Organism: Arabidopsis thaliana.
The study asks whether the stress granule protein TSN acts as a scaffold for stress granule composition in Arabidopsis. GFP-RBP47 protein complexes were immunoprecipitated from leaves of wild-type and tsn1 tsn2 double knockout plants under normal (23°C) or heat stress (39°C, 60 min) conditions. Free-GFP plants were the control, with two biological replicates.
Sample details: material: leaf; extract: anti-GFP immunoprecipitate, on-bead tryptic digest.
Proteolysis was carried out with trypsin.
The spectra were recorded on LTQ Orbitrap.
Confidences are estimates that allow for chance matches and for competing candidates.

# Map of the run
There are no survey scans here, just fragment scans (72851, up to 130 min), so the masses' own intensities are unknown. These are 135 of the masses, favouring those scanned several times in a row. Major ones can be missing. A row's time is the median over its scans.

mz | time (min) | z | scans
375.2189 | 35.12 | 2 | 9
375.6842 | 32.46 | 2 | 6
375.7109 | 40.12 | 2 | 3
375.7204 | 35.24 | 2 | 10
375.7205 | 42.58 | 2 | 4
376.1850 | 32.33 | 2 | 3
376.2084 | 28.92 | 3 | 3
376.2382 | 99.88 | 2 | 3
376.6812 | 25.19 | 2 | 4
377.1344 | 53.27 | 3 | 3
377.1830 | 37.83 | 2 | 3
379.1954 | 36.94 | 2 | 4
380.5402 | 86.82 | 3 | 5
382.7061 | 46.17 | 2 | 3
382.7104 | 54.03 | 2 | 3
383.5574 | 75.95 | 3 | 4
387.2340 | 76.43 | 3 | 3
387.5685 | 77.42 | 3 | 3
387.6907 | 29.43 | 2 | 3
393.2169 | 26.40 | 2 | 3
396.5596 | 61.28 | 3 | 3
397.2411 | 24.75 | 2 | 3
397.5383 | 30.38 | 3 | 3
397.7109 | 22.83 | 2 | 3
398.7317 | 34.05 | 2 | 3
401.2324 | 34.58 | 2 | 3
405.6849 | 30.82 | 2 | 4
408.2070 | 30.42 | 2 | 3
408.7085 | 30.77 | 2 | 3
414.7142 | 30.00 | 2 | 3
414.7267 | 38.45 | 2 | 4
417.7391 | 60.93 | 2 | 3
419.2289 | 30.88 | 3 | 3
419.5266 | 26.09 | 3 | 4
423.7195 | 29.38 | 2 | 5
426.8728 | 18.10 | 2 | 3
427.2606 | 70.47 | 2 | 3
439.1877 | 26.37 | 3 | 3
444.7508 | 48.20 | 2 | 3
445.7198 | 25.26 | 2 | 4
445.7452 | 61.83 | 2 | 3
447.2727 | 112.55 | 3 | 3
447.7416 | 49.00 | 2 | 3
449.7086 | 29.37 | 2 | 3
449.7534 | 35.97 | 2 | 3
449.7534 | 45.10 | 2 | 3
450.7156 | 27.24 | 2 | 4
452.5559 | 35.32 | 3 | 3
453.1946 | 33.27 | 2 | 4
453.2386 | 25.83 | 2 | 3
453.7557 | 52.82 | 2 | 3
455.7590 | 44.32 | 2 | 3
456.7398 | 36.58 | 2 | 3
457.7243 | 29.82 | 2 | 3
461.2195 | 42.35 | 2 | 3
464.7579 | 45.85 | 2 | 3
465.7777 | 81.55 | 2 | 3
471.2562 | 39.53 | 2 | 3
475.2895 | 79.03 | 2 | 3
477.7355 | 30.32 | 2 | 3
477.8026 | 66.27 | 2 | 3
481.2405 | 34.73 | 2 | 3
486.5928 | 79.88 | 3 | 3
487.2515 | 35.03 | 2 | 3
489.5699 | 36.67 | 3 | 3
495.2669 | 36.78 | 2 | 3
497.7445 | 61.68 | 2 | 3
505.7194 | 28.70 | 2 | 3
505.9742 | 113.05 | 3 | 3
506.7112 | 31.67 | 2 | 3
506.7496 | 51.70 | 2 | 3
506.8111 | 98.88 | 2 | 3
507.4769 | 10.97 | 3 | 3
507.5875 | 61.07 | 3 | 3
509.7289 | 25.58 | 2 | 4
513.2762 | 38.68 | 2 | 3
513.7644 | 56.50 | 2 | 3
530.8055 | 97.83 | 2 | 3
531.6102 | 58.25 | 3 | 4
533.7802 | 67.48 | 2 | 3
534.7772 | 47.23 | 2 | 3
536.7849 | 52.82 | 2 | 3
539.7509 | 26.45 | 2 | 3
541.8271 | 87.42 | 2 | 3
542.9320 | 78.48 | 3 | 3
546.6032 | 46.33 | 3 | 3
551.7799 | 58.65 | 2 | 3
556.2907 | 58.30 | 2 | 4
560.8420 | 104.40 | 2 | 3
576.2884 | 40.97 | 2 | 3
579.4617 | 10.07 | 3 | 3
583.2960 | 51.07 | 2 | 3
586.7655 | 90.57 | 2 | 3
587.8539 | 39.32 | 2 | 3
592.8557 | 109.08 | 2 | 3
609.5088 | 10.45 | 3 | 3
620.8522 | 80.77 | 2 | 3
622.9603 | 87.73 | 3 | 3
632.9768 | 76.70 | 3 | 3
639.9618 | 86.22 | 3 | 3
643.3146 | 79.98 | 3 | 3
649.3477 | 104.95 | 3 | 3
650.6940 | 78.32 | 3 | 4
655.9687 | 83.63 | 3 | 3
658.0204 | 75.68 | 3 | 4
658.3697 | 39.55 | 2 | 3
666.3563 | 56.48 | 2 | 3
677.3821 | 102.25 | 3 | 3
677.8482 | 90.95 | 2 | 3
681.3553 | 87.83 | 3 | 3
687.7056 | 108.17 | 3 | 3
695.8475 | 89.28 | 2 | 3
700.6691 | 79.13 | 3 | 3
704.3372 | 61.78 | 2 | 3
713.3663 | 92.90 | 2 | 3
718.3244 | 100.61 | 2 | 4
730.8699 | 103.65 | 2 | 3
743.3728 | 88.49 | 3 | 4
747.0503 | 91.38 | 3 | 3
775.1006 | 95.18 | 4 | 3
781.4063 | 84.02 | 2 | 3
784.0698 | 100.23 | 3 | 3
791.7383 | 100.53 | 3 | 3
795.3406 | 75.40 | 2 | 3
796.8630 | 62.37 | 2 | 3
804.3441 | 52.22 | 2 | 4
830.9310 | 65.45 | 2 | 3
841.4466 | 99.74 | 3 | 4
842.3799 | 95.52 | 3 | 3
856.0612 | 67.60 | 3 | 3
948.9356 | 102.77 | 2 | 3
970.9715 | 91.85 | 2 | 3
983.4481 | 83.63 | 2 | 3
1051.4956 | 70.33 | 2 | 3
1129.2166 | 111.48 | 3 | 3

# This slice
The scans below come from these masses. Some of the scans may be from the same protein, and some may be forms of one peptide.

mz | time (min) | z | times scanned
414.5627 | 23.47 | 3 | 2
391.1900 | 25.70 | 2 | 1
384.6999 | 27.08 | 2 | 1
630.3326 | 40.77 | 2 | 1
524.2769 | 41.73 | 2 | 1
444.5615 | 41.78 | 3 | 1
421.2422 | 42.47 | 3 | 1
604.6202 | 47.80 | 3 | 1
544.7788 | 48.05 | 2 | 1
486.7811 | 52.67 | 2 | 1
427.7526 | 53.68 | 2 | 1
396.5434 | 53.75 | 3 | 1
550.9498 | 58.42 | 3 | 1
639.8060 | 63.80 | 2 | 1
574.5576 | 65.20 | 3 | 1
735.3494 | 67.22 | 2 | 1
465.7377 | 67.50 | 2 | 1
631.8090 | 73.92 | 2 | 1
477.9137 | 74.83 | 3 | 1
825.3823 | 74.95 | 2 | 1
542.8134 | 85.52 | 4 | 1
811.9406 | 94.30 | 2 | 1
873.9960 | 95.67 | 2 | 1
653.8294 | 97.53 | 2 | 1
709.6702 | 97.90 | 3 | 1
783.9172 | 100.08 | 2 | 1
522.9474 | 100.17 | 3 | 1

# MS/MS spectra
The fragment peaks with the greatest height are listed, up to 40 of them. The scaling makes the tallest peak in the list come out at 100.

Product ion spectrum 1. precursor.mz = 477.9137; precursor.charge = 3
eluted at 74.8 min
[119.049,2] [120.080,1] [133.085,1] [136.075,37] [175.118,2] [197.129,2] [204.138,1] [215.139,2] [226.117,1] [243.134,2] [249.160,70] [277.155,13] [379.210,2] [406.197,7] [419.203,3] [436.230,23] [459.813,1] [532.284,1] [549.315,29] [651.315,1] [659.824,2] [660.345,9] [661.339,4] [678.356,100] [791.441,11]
Matched peaks: none
Peptide call: not identified

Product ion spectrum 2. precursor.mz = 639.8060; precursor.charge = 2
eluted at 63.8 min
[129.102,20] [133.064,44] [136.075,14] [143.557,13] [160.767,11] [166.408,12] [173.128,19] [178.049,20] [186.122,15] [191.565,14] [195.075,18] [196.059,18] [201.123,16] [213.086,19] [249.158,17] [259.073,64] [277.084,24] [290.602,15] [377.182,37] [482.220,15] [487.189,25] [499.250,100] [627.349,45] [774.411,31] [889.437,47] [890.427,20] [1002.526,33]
Matched peaks:
213.09,b2-CH4SO
259.07,b2-H2O
277.08,b2
482.22,y5-NH3
487.19,b4-H2O
499.25,y5
627.35,y6
774.41,y7
889.44,y8
1002.53,y9
Peptide call: EM[Oxidation]IDFKPPTAN
Probability: 99%
Not ruled out: nothing close

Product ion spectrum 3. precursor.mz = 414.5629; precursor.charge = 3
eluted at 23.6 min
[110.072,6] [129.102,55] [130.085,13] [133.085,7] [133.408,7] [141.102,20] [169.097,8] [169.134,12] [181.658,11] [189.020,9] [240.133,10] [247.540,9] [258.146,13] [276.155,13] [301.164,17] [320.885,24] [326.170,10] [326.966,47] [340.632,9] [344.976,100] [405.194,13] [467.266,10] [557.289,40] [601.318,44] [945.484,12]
Matched peaks:
129.10,y1-H2O
130.09,y1-NH3
258.15,y2-H2O
276.16,y2
301.16,y5^2
326.17,PVE internal
405.19,y3
557.29,y10^2
601.32,y5
945.48,y8
Peptide call: KPASEKPVEEK
Probability: 99%
Not ruled out: nothing close

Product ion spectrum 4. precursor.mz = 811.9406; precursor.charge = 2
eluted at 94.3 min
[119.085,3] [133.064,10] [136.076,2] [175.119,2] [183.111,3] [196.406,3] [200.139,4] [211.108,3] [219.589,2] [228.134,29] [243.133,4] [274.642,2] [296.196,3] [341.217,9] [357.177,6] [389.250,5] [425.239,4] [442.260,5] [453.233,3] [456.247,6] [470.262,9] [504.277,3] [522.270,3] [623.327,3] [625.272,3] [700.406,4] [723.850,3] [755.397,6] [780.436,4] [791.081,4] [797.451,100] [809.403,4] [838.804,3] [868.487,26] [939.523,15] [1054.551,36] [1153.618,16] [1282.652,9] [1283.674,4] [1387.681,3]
Matched peaks:
175.12,y1
200.14,a2
211.11,b2-NH3
228.13,b2
243.13,IE internal
341.22,b3
357.18,NIE internal
389.25,y3
425.24,PVDL internal
453.23,b4-NH3
456.25,NIEV internal
470.26,b4
504.28,y4
700.41,y6
755.40,b7
797.45,y7
809.40,b8-NH3
868.49,y8
939.52,y9
1054.55,y10
1153.62,y11
1282.65,y12
Peptide call: LNIEVDAAPPVDLTR
Probability: 99%
Not ruled out: nothing close

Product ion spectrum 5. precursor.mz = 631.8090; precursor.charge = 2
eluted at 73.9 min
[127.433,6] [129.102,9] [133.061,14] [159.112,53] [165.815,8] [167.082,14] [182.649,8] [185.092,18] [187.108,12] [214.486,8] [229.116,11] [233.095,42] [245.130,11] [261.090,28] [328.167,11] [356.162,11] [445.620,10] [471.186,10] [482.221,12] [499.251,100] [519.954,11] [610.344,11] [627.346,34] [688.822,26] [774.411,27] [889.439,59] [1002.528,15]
Relative to scan 2, the neutral mass is about 15.99 Da lighter. Recurring here: that scan's y5, y6, y7, y8 and y9. Shifted by that mass: scan 2's b2 to 261.09.
Matched peaks:
133.06,y1
229.12,ID internal
233.10,a2
245.13,MI internal
261.09,b2
356.16,b3-H2O
471.19,b4-H2O
482.22,y5-NH3
499.25,y5
627.35,y6
774.41,y7
889.44,y8
1002.53,y9
Peptide call: EMIDFKPPTAN
Probability: 99%
Not ruled out: nothing close

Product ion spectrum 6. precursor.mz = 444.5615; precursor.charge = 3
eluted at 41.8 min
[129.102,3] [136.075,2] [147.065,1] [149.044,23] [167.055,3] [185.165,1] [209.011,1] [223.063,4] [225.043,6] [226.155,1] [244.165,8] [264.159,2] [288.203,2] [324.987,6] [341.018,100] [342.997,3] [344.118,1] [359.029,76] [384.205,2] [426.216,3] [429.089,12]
Matched peaks:
136.08,Imm-Y
288.20,y2
384.21,y6^2
Peptide call: DKAYSNIHDLR
Probability: 60%
Not ruled out: anything else (prob. 40%)

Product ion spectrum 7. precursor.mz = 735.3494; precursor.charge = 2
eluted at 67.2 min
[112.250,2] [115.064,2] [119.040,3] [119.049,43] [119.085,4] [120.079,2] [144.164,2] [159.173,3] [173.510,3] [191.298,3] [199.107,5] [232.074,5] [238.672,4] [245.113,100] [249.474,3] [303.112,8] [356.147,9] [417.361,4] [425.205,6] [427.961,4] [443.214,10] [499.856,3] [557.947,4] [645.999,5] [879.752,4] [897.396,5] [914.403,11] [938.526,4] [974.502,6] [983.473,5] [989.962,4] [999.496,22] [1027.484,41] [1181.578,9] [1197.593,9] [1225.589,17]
Matched peaks:
199.11,PT internal
245.11,y2
425.21,y4-H2O
443.21,y4
914.40,b7
999.50,a8
1027.48,b8
1197.59,a10
1225.59,b10
Peptide call: RENYSYTLPTPE
Probability: 60%
Not ruled out: anything else (prob. 40%)

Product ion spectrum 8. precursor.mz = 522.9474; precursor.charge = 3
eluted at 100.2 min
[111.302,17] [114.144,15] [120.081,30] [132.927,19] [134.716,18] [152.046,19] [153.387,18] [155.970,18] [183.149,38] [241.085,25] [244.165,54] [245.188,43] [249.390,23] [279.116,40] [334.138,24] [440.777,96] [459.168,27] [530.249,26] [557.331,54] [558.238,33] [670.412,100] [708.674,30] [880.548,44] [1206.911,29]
Matched peaks:
244.17,y2
440.78,y8^2
459.17,b4
557.33,y5
558.24,b5
670.41,y6
880.55,y8
Peptide call: EAEEVEPILEALPK
Probability: 90%
Not ruled out: nothing close

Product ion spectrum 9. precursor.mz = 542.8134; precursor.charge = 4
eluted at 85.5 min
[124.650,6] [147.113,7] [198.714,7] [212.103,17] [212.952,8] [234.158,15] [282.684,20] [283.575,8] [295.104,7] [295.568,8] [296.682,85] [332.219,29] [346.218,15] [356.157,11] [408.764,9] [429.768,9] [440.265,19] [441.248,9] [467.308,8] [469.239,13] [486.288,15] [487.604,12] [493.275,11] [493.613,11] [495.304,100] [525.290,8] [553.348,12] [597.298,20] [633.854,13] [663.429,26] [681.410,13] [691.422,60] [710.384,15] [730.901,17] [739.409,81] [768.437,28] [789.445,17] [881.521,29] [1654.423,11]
Matched peaks:
147.11,y1
212.10,PN internal
296.68,b6^2
346.22,b7^2
356.16,PNSG internal
440.27,y4
467.31,a5
469.24,PNSGI internal
493.28,y14^3
493.61,y14^3 13C
495.30,b5
553.35,y5
597.30,PNSGIQ internal
663.43,a7
681.41,y6
691.42,b7
730.90,y14-NH3^2
739.41,y14^2
768.44,y7
881.52,y8
Peptide call: AGRPIPVPNSGIQISQLGHVK
Probability: 99%
Not ruled out: nothing close

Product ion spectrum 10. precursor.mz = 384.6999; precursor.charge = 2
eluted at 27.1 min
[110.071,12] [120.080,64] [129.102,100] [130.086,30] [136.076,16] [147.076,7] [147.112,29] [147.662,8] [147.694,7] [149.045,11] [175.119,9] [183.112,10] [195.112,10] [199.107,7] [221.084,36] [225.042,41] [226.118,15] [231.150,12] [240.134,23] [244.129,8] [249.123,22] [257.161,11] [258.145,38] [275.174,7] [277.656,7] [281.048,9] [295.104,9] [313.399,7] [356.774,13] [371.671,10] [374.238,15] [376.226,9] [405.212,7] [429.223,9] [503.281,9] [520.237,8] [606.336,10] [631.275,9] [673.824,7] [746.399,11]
Matched peaks: none
Peptide call: unassigned

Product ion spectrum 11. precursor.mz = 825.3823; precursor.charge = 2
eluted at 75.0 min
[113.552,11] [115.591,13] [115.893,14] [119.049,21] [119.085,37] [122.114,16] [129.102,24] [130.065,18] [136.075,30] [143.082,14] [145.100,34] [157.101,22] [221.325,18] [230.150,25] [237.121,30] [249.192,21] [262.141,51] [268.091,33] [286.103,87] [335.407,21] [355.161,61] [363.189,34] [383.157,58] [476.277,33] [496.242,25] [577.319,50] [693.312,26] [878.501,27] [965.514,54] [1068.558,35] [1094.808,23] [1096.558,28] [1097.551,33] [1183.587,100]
Matched peaks:
136.08,Imm-Y
230.15,TK internal
262.14,y2
286.10,b3-H2O
363.19,y3
476.28,y4
577.32,y5
965.51,y9
1096.56,y10
1183.59,y11
Peptide call: DSTYSMSSTLTLTKD
Probability: 99%
Not ruled out: nothing close

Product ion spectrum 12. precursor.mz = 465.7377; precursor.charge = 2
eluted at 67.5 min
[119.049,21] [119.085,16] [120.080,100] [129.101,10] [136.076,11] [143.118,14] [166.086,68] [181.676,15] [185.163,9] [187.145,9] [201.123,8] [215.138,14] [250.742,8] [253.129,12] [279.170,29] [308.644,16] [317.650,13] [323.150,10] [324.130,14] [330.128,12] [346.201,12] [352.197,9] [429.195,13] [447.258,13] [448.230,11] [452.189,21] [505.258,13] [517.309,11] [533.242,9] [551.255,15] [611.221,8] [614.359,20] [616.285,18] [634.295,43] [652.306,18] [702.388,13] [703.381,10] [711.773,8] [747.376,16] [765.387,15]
Matched peaks:
120.08,Imm-F
166.09,y1
187.15,TL-CO internal
201.12,VT internal
215.14,TL internal
279.17,y2
317.65,b6-H2O^2
324.13,b3
452.19,b4
533.24,b5-H2O
551.26,b5
634.30,b6-H2O
652.31,b6
747.38,b7-H2O
765.39,b7
Peptide call: EGHQVTLF
Probability: 99%
Not ruled out: nothing close

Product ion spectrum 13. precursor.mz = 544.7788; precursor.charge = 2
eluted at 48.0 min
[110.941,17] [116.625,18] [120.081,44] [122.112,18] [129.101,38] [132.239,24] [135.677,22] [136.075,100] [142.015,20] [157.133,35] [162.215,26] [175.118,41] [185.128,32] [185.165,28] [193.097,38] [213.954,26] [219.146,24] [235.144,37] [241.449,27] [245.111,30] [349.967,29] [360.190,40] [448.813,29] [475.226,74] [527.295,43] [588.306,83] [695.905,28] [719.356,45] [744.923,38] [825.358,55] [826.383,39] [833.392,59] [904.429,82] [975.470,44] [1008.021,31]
Matched peaks:
157.13,a2
175.12,y1
185.13,b2
475.23,y4
588.31,y5
719.36,y6
833.39,y7
904.43,y8
975.47,y9
Peptide call: IAANMIGQDR
Probability: 99%
Not ruled out: nothing close

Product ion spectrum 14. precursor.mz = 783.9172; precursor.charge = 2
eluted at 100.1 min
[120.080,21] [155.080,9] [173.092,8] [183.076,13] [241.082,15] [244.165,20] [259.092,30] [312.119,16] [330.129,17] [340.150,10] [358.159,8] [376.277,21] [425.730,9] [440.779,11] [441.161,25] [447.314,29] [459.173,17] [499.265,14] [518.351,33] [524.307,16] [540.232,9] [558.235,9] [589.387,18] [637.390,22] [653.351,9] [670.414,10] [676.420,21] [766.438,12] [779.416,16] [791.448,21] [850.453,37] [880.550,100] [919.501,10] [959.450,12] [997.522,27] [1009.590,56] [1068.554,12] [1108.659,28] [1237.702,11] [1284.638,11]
Same neutral mass as scan 8, at another charge and at about the same time. The peaks in common include that scan's b4, b5, y2, y6, y8 and y8^2.
Matched peaks:
173.09,a2
183.08,b2-H2O
241.08,EE-H2O internal
244.17,y2
259.09,EE internal
312.12,b3-H2O
330.13,b3
340.15,EEV-H2O internal
358.16,EEV internal
440.78,y8^2
441.16,b4-H2O
459.17,b4
524.31,PILEA internal
540.23,b5-H2O
558.24,b5
637.39,PILEAL internal
670.41,y6
880.55,y8
1009.59,y9
1108.66,y10
1237.70,y11
Peptide call: EAEEVEPILEALPK
Probability: 90%
Not ruled out: nothing close

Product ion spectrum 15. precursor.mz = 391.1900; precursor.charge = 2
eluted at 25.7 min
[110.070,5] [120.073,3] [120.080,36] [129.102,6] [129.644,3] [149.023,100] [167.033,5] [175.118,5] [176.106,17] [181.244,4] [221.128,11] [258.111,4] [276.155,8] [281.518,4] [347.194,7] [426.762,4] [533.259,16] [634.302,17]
Matched peaks:
120.08,Imm-F
129.10,y1-H2O
221.13,a2
258.11,GEA internal
276.16,y2
347.19,y3
533.26,y5
634.30,y6
Peptide call: FTGEAEK
Probability: 85%
Not ruled out: anything else (prob. 15%)

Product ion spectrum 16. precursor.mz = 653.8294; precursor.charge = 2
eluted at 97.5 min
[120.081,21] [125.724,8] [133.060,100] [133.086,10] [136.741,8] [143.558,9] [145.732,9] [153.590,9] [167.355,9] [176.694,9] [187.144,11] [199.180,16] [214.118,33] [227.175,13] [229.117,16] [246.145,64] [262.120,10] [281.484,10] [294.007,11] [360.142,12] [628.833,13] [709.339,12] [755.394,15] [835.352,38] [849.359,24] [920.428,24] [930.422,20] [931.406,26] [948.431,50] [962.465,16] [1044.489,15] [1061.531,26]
Matched peaks:
120.08,Imm-F
133.06,y1
199.18,LL-CO internal
214.12,b2
227.18,LL internal
229.12,y2-NH3
246.15,y2
262.12,NF internal
360.14,TEE internal
835.35,b7
930.42,b8-H2O
931.41,b8-NH3
948.43,b8
1044.49,b9-NH3
1061.53,b9
Peptide call: VNFTEEDLLIN
Probability: 99%
Not ruled out: nothing close

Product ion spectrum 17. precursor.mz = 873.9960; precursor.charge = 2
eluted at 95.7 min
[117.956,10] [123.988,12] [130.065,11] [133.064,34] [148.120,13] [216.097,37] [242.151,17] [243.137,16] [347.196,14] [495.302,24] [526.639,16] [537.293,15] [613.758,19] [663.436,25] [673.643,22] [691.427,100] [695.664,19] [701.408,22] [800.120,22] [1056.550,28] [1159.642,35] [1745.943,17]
Against scan 9, the neutral mass is about 421.25 Da lighter. The peaks in common include scan 9's b5 and b7. Shifted by that mass: that scan's y7 to 347.20 (y3 here).
Matched peaks:
216.10,SQ internal
243.14,y2-NH3
347.20,y3
495.30,b5
691.43,b7
701.41,y6
1056.55,y10
1159.64,b12
Peptide call: AGRPIPVPNSGIQISQL
Probability: 90%
Not ruled out: nothing close

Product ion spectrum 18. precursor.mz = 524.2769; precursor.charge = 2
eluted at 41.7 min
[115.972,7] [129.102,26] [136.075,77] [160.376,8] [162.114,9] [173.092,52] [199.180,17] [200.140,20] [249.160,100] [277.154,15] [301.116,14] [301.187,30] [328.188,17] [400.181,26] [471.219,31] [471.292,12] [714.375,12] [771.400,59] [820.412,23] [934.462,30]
Matched peaks:
136.08,Imm-Y
173.09,y2
200.14,AK internal
249.16,a2
277.15,b2
301.12,GDQ internal
301.19,y3
400.18,GDQV internal
471.29,y5
714.38,y7
771.40,y8
934.46,y9
Peptide call: IYGDQVAKPG
Probability: 99%
Not ruled out: nothing close

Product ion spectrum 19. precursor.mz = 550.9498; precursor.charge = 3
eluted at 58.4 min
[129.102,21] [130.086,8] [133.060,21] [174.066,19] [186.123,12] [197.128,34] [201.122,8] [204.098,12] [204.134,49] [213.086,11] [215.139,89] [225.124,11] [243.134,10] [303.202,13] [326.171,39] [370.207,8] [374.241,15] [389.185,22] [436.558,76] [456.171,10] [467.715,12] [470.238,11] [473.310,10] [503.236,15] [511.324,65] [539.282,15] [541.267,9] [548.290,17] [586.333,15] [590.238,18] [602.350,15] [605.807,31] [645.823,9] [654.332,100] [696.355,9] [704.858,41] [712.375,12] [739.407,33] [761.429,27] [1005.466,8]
Matched peaks:
129.10,y1-H2O
130.09,y1-NH3
186.12,y2-H2O
204.13,y2
213.09,PD internal
215.14,a2
225.12,b2-H2O
243.13,b2
303.20,y3
326.17,b3-H2O
370.21,y7^2
374.24,y4
436.56,y12^3
456.17,PDEN internal
470.24,y13^3
473.31,y5
539.28,y10-H2O^2
548.29,y10^2
602.35,y6
605.81,y11^2
645.82,y12-NH3^2
654.33,y12^2
704.86,y13^2
739.41,y7
Peptide call: EITPDENIHEVAVGK
Probability: 99%
Not ruled out: nothing close

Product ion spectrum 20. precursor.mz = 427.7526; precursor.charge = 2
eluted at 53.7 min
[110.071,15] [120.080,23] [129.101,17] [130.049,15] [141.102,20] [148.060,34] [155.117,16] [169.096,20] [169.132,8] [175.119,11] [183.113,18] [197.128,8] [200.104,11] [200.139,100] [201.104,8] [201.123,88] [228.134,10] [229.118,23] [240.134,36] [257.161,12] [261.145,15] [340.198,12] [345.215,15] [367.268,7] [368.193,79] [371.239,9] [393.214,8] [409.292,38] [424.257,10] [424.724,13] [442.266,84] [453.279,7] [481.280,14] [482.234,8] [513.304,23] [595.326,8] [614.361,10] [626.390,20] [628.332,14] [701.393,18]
Matched peaks:
129.10,y1-H2O
201.12,a2
229.12,b2
345.22,y3
424.26,y4-H2O
442.27,y4
513.30,y5
626.39,y6
Peptide call: DLLAPPTK
Probability: 99%
Not ruled out: nothing close

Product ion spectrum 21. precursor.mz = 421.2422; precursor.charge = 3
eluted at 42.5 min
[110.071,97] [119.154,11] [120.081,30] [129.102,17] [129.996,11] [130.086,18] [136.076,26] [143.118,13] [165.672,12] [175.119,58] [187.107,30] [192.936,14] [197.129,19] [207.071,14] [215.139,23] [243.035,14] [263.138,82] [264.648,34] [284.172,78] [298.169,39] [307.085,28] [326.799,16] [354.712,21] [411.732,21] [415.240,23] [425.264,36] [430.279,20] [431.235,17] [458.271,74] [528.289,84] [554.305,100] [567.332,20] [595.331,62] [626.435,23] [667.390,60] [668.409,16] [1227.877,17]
Matched peaks:
110.07,Imm-H
175.12,y1
197.13,LT-H2O internal
215.14,LT internal
298.17,b5^2
354.71,b6^2
415.24,precursor-H2O^3
425.26,y3
430.28,a4
458.27,b4
554.31,y4
567.33,a5
595.33,b5
667.39,y5
Peptide call: RLTSHLELHR
Probability: 99%
Not ruled out: nothing close

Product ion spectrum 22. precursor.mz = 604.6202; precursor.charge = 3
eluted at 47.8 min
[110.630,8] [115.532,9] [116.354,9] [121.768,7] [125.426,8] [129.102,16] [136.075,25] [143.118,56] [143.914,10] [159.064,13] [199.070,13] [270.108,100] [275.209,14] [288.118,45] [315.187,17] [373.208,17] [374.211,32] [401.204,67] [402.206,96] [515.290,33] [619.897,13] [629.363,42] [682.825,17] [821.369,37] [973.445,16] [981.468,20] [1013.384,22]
Matched peaks:
129.10,y1-H2O
136.08,Imm-Y
143.12,a2
270.11,DPG internal
275.21,y2
315.19,y6^2
515.29,y5-NH3
629.36,y6
821.37,y14^2
973.45,y9
Peptide call: GIYDDKFNDDPGAEKK
Probability: 90%
Not ruled out: nothing close

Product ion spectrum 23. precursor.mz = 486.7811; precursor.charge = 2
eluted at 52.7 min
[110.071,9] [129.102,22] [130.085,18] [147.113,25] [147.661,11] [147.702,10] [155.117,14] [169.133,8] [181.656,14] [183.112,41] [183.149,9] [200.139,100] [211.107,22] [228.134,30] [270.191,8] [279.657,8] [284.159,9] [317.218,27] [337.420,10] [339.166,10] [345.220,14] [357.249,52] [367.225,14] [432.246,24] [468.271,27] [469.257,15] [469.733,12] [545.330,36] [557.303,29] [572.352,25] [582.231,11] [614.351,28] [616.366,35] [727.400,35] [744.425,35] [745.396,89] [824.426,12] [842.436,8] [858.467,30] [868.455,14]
Matched peaks:
129.10,y1-H2O
130.09,y1-NH3
147.11,y1
200.14,a2
211.11,b2-NH3
228.13,b2
339.17,b3-NH3
432.25,y4
616.37,y6
727.40,y7-NH3
744.43,y7
Peptide call: NLQLASPTK picked at isotope +1
Probability: 98%
Not ruled out: nothing close

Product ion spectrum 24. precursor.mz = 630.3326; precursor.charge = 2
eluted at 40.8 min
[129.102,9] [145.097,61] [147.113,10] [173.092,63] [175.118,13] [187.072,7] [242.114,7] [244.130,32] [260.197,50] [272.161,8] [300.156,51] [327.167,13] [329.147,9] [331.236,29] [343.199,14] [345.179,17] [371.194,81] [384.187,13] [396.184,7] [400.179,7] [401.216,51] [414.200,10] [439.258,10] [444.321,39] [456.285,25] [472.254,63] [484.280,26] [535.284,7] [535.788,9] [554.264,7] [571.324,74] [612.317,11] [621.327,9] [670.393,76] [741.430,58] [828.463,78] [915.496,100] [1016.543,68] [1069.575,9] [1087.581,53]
Matched peaks:
145.10,a2
173.09,b2
175.12,y1
244.13,b3
327.17,b4-H2O
345.18,b4
384.19,y3-NH3
401.22,y3
414.20,b5-H2O
472.25,y4
535.28,y11-H2O^2
535.79,y11-H2O^2 13C
571.32,y5
621.33,precursor-H2O^2
670.39,y6
741.43,y7
828.46,y8
915.50,y9
1016.54,y10
1069.58,y11-H2O
1087.58,y11
Peptide call: TAATSSAVVAPER
Probability: 99%
Not ruled out: nothing close

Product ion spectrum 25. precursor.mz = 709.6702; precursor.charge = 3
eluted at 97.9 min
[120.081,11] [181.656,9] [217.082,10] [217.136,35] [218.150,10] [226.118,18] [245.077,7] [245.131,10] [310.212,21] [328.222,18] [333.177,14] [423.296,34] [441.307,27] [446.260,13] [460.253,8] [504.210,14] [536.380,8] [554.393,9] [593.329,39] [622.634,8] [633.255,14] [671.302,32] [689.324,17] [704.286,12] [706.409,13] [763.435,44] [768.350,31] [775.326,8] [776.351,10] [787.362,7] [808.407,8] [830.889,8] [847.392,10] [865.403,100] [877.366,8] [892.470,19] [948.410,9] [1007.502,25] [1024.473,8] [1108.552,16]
Matched peaks:
120.08,Imm-F
217.14,a2
218.15,y2
245.13,b2
333.18,y3
446.26,y4
504.21,PQYD internal
593.33,y5
704.29,PQYDEA internal
706.41,y6
763.44,y7
877.37,b7
892.47,y8
948.41,b8
1007.50,y9
1108.55,y10
Peptide call: MLPQYDEAATDEGIFLDAK
Probability: 99%
Not ruled out: nothing close

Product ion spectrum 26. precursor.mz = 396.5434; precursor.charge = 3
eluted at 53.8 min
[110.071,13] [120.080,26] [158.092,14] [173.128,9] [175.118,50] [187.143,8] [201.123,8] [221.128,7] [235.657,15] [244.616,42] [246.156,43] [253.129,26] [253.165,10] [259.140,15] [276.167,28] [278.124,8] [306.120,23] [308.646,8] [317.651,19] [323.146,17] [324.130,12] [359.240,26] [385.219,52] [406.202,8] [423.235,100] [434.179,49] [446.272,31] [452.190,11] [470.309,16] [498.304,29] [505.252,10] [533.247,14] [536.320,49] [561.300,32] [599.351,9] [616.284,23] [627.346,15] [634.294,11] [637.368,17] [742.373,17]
Compared with scan 12, the neutral mass is about 257.15 Da heavier. The peaks in common include scan 12's b3 and b4. Moved by the same mass: scan 12's y1 to 423.24 (y3 here), y2 to 536.32 (y4 here).
Matched peaks:
110.07,Imm-H
120.08,Imm-F
158.09,y1-NH3
173.13,VT-CO internal
175.12,y1
201.12,VT internal
259.14,y2-NH3
276.17,y2
306.12,b3-H2O
317.65,b6-H2O^2
323.15,GHQ internal
324.13,b3
423.24,y3
434.18,b4-H2O
452.19,b4
533.25,b5-H2O
536.32,y4
634.29,b6-H2O
637.37,y5
Peptide call: EGHQVTLFTR
Probability: 99%
Not ruled out: nothing close

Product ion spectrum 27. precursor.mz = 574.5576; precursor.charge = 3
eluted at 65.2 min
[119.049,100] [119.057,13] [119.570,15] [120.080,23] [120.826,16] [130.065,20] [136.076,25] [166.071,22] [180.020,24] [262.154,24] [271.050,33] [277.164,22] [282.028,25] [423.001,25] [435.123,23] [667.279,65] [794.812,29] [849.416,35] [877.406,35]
Matched peaks: none
Peptide call: unidentified

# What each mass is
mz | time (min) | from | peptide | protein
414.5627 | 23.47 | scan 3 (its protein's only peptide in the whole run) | KPASEKPVEEK | At5g59910 (rests on one peptide)
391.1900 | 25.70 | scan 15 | FTGEAEK | DOT2
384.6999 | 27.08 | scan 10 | no label | -
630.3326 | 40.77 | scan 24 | TAATSSAVVAPER | RPL15
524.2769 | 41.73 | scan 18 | IYGDQVAKPG | RPL27
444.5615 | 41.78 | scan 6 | DKAYSNIHDLR (uncertain) | PPI1, if the peptide is right
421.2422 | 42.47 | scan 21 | RLTSHLELHR | rps15
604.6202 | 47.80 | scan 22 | GIYDDKFNDDPGAEKK | DOT2
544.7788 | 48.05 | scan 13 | IAANMIGQDR | CSN4
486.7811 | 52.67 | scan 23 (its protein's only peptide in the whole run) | NLQLASPTK picked at isotope +1 | KIN10B (rests on one peptide)
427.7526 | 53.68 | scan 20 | DLLAPPTK | DRG3
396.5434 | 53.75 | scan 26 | EGHQVTLFTR | CSP41B
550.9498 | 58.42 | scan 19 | EITPDENIHEVAVGK | DOT2
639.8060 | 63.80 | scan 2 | EM[Oxidation]IDFKPPTAN | RPL1
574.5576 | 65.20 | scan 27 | no label | -
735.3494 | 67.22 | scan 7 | RENYSYTLPTPE (uncertain) | RPL27, if the peptide is right
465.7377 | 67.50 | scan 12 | EGHQVTLF | CSP41B
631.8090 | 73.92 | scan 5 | EMIDFKPPTAN | RPL1
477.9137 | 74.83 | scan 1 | no label | -
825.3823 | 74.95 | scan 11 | DSTYSMSSTLTLTKD | -
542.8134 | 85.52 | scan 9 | AGRPIPVPNSGIQISQLGHVK | CSP41B
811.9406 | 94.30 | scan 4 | LNIEVDAAPPVDLTR | -
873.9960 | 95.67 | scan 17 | AGRPIPVPNSGIQISQL | CSP41B
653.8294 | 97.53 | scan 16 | VNFTEEDLLIN | RPL1
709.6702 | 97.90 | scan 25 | MLPQYDEAATDEGIFLDAK | DOT2
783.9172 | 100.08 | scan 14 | EAEEVEPILEALPK | CSP41B
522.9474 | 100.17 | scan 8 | EAEEVEPILEALPK | CSP41B

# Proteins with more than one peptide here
- Scans 2, 5 and 16: 2 peptides of Large ribosomal subunit protein uL1c (RPL1, Q9LY66). These scans cover residues 286-296 and 336-346 of its 346 residues.
- Scans 8, 9, 12, 14, 17 and 26: 5 peptides of Chloroplast stem-loop binding protein of 41 kDa b, chloroplastic (CSP41B, Q9SA52). These scans cover residues 76-85, 141-154 and 231-251 of its 378 residues.
- Scans 15, 19, 22 and 25: 4 peptides of SART-1 family protein DOT2 (DOT2, Q9LFE0). These scans cover residues 310-344, 347-353 and 611-625 of its 820 residues.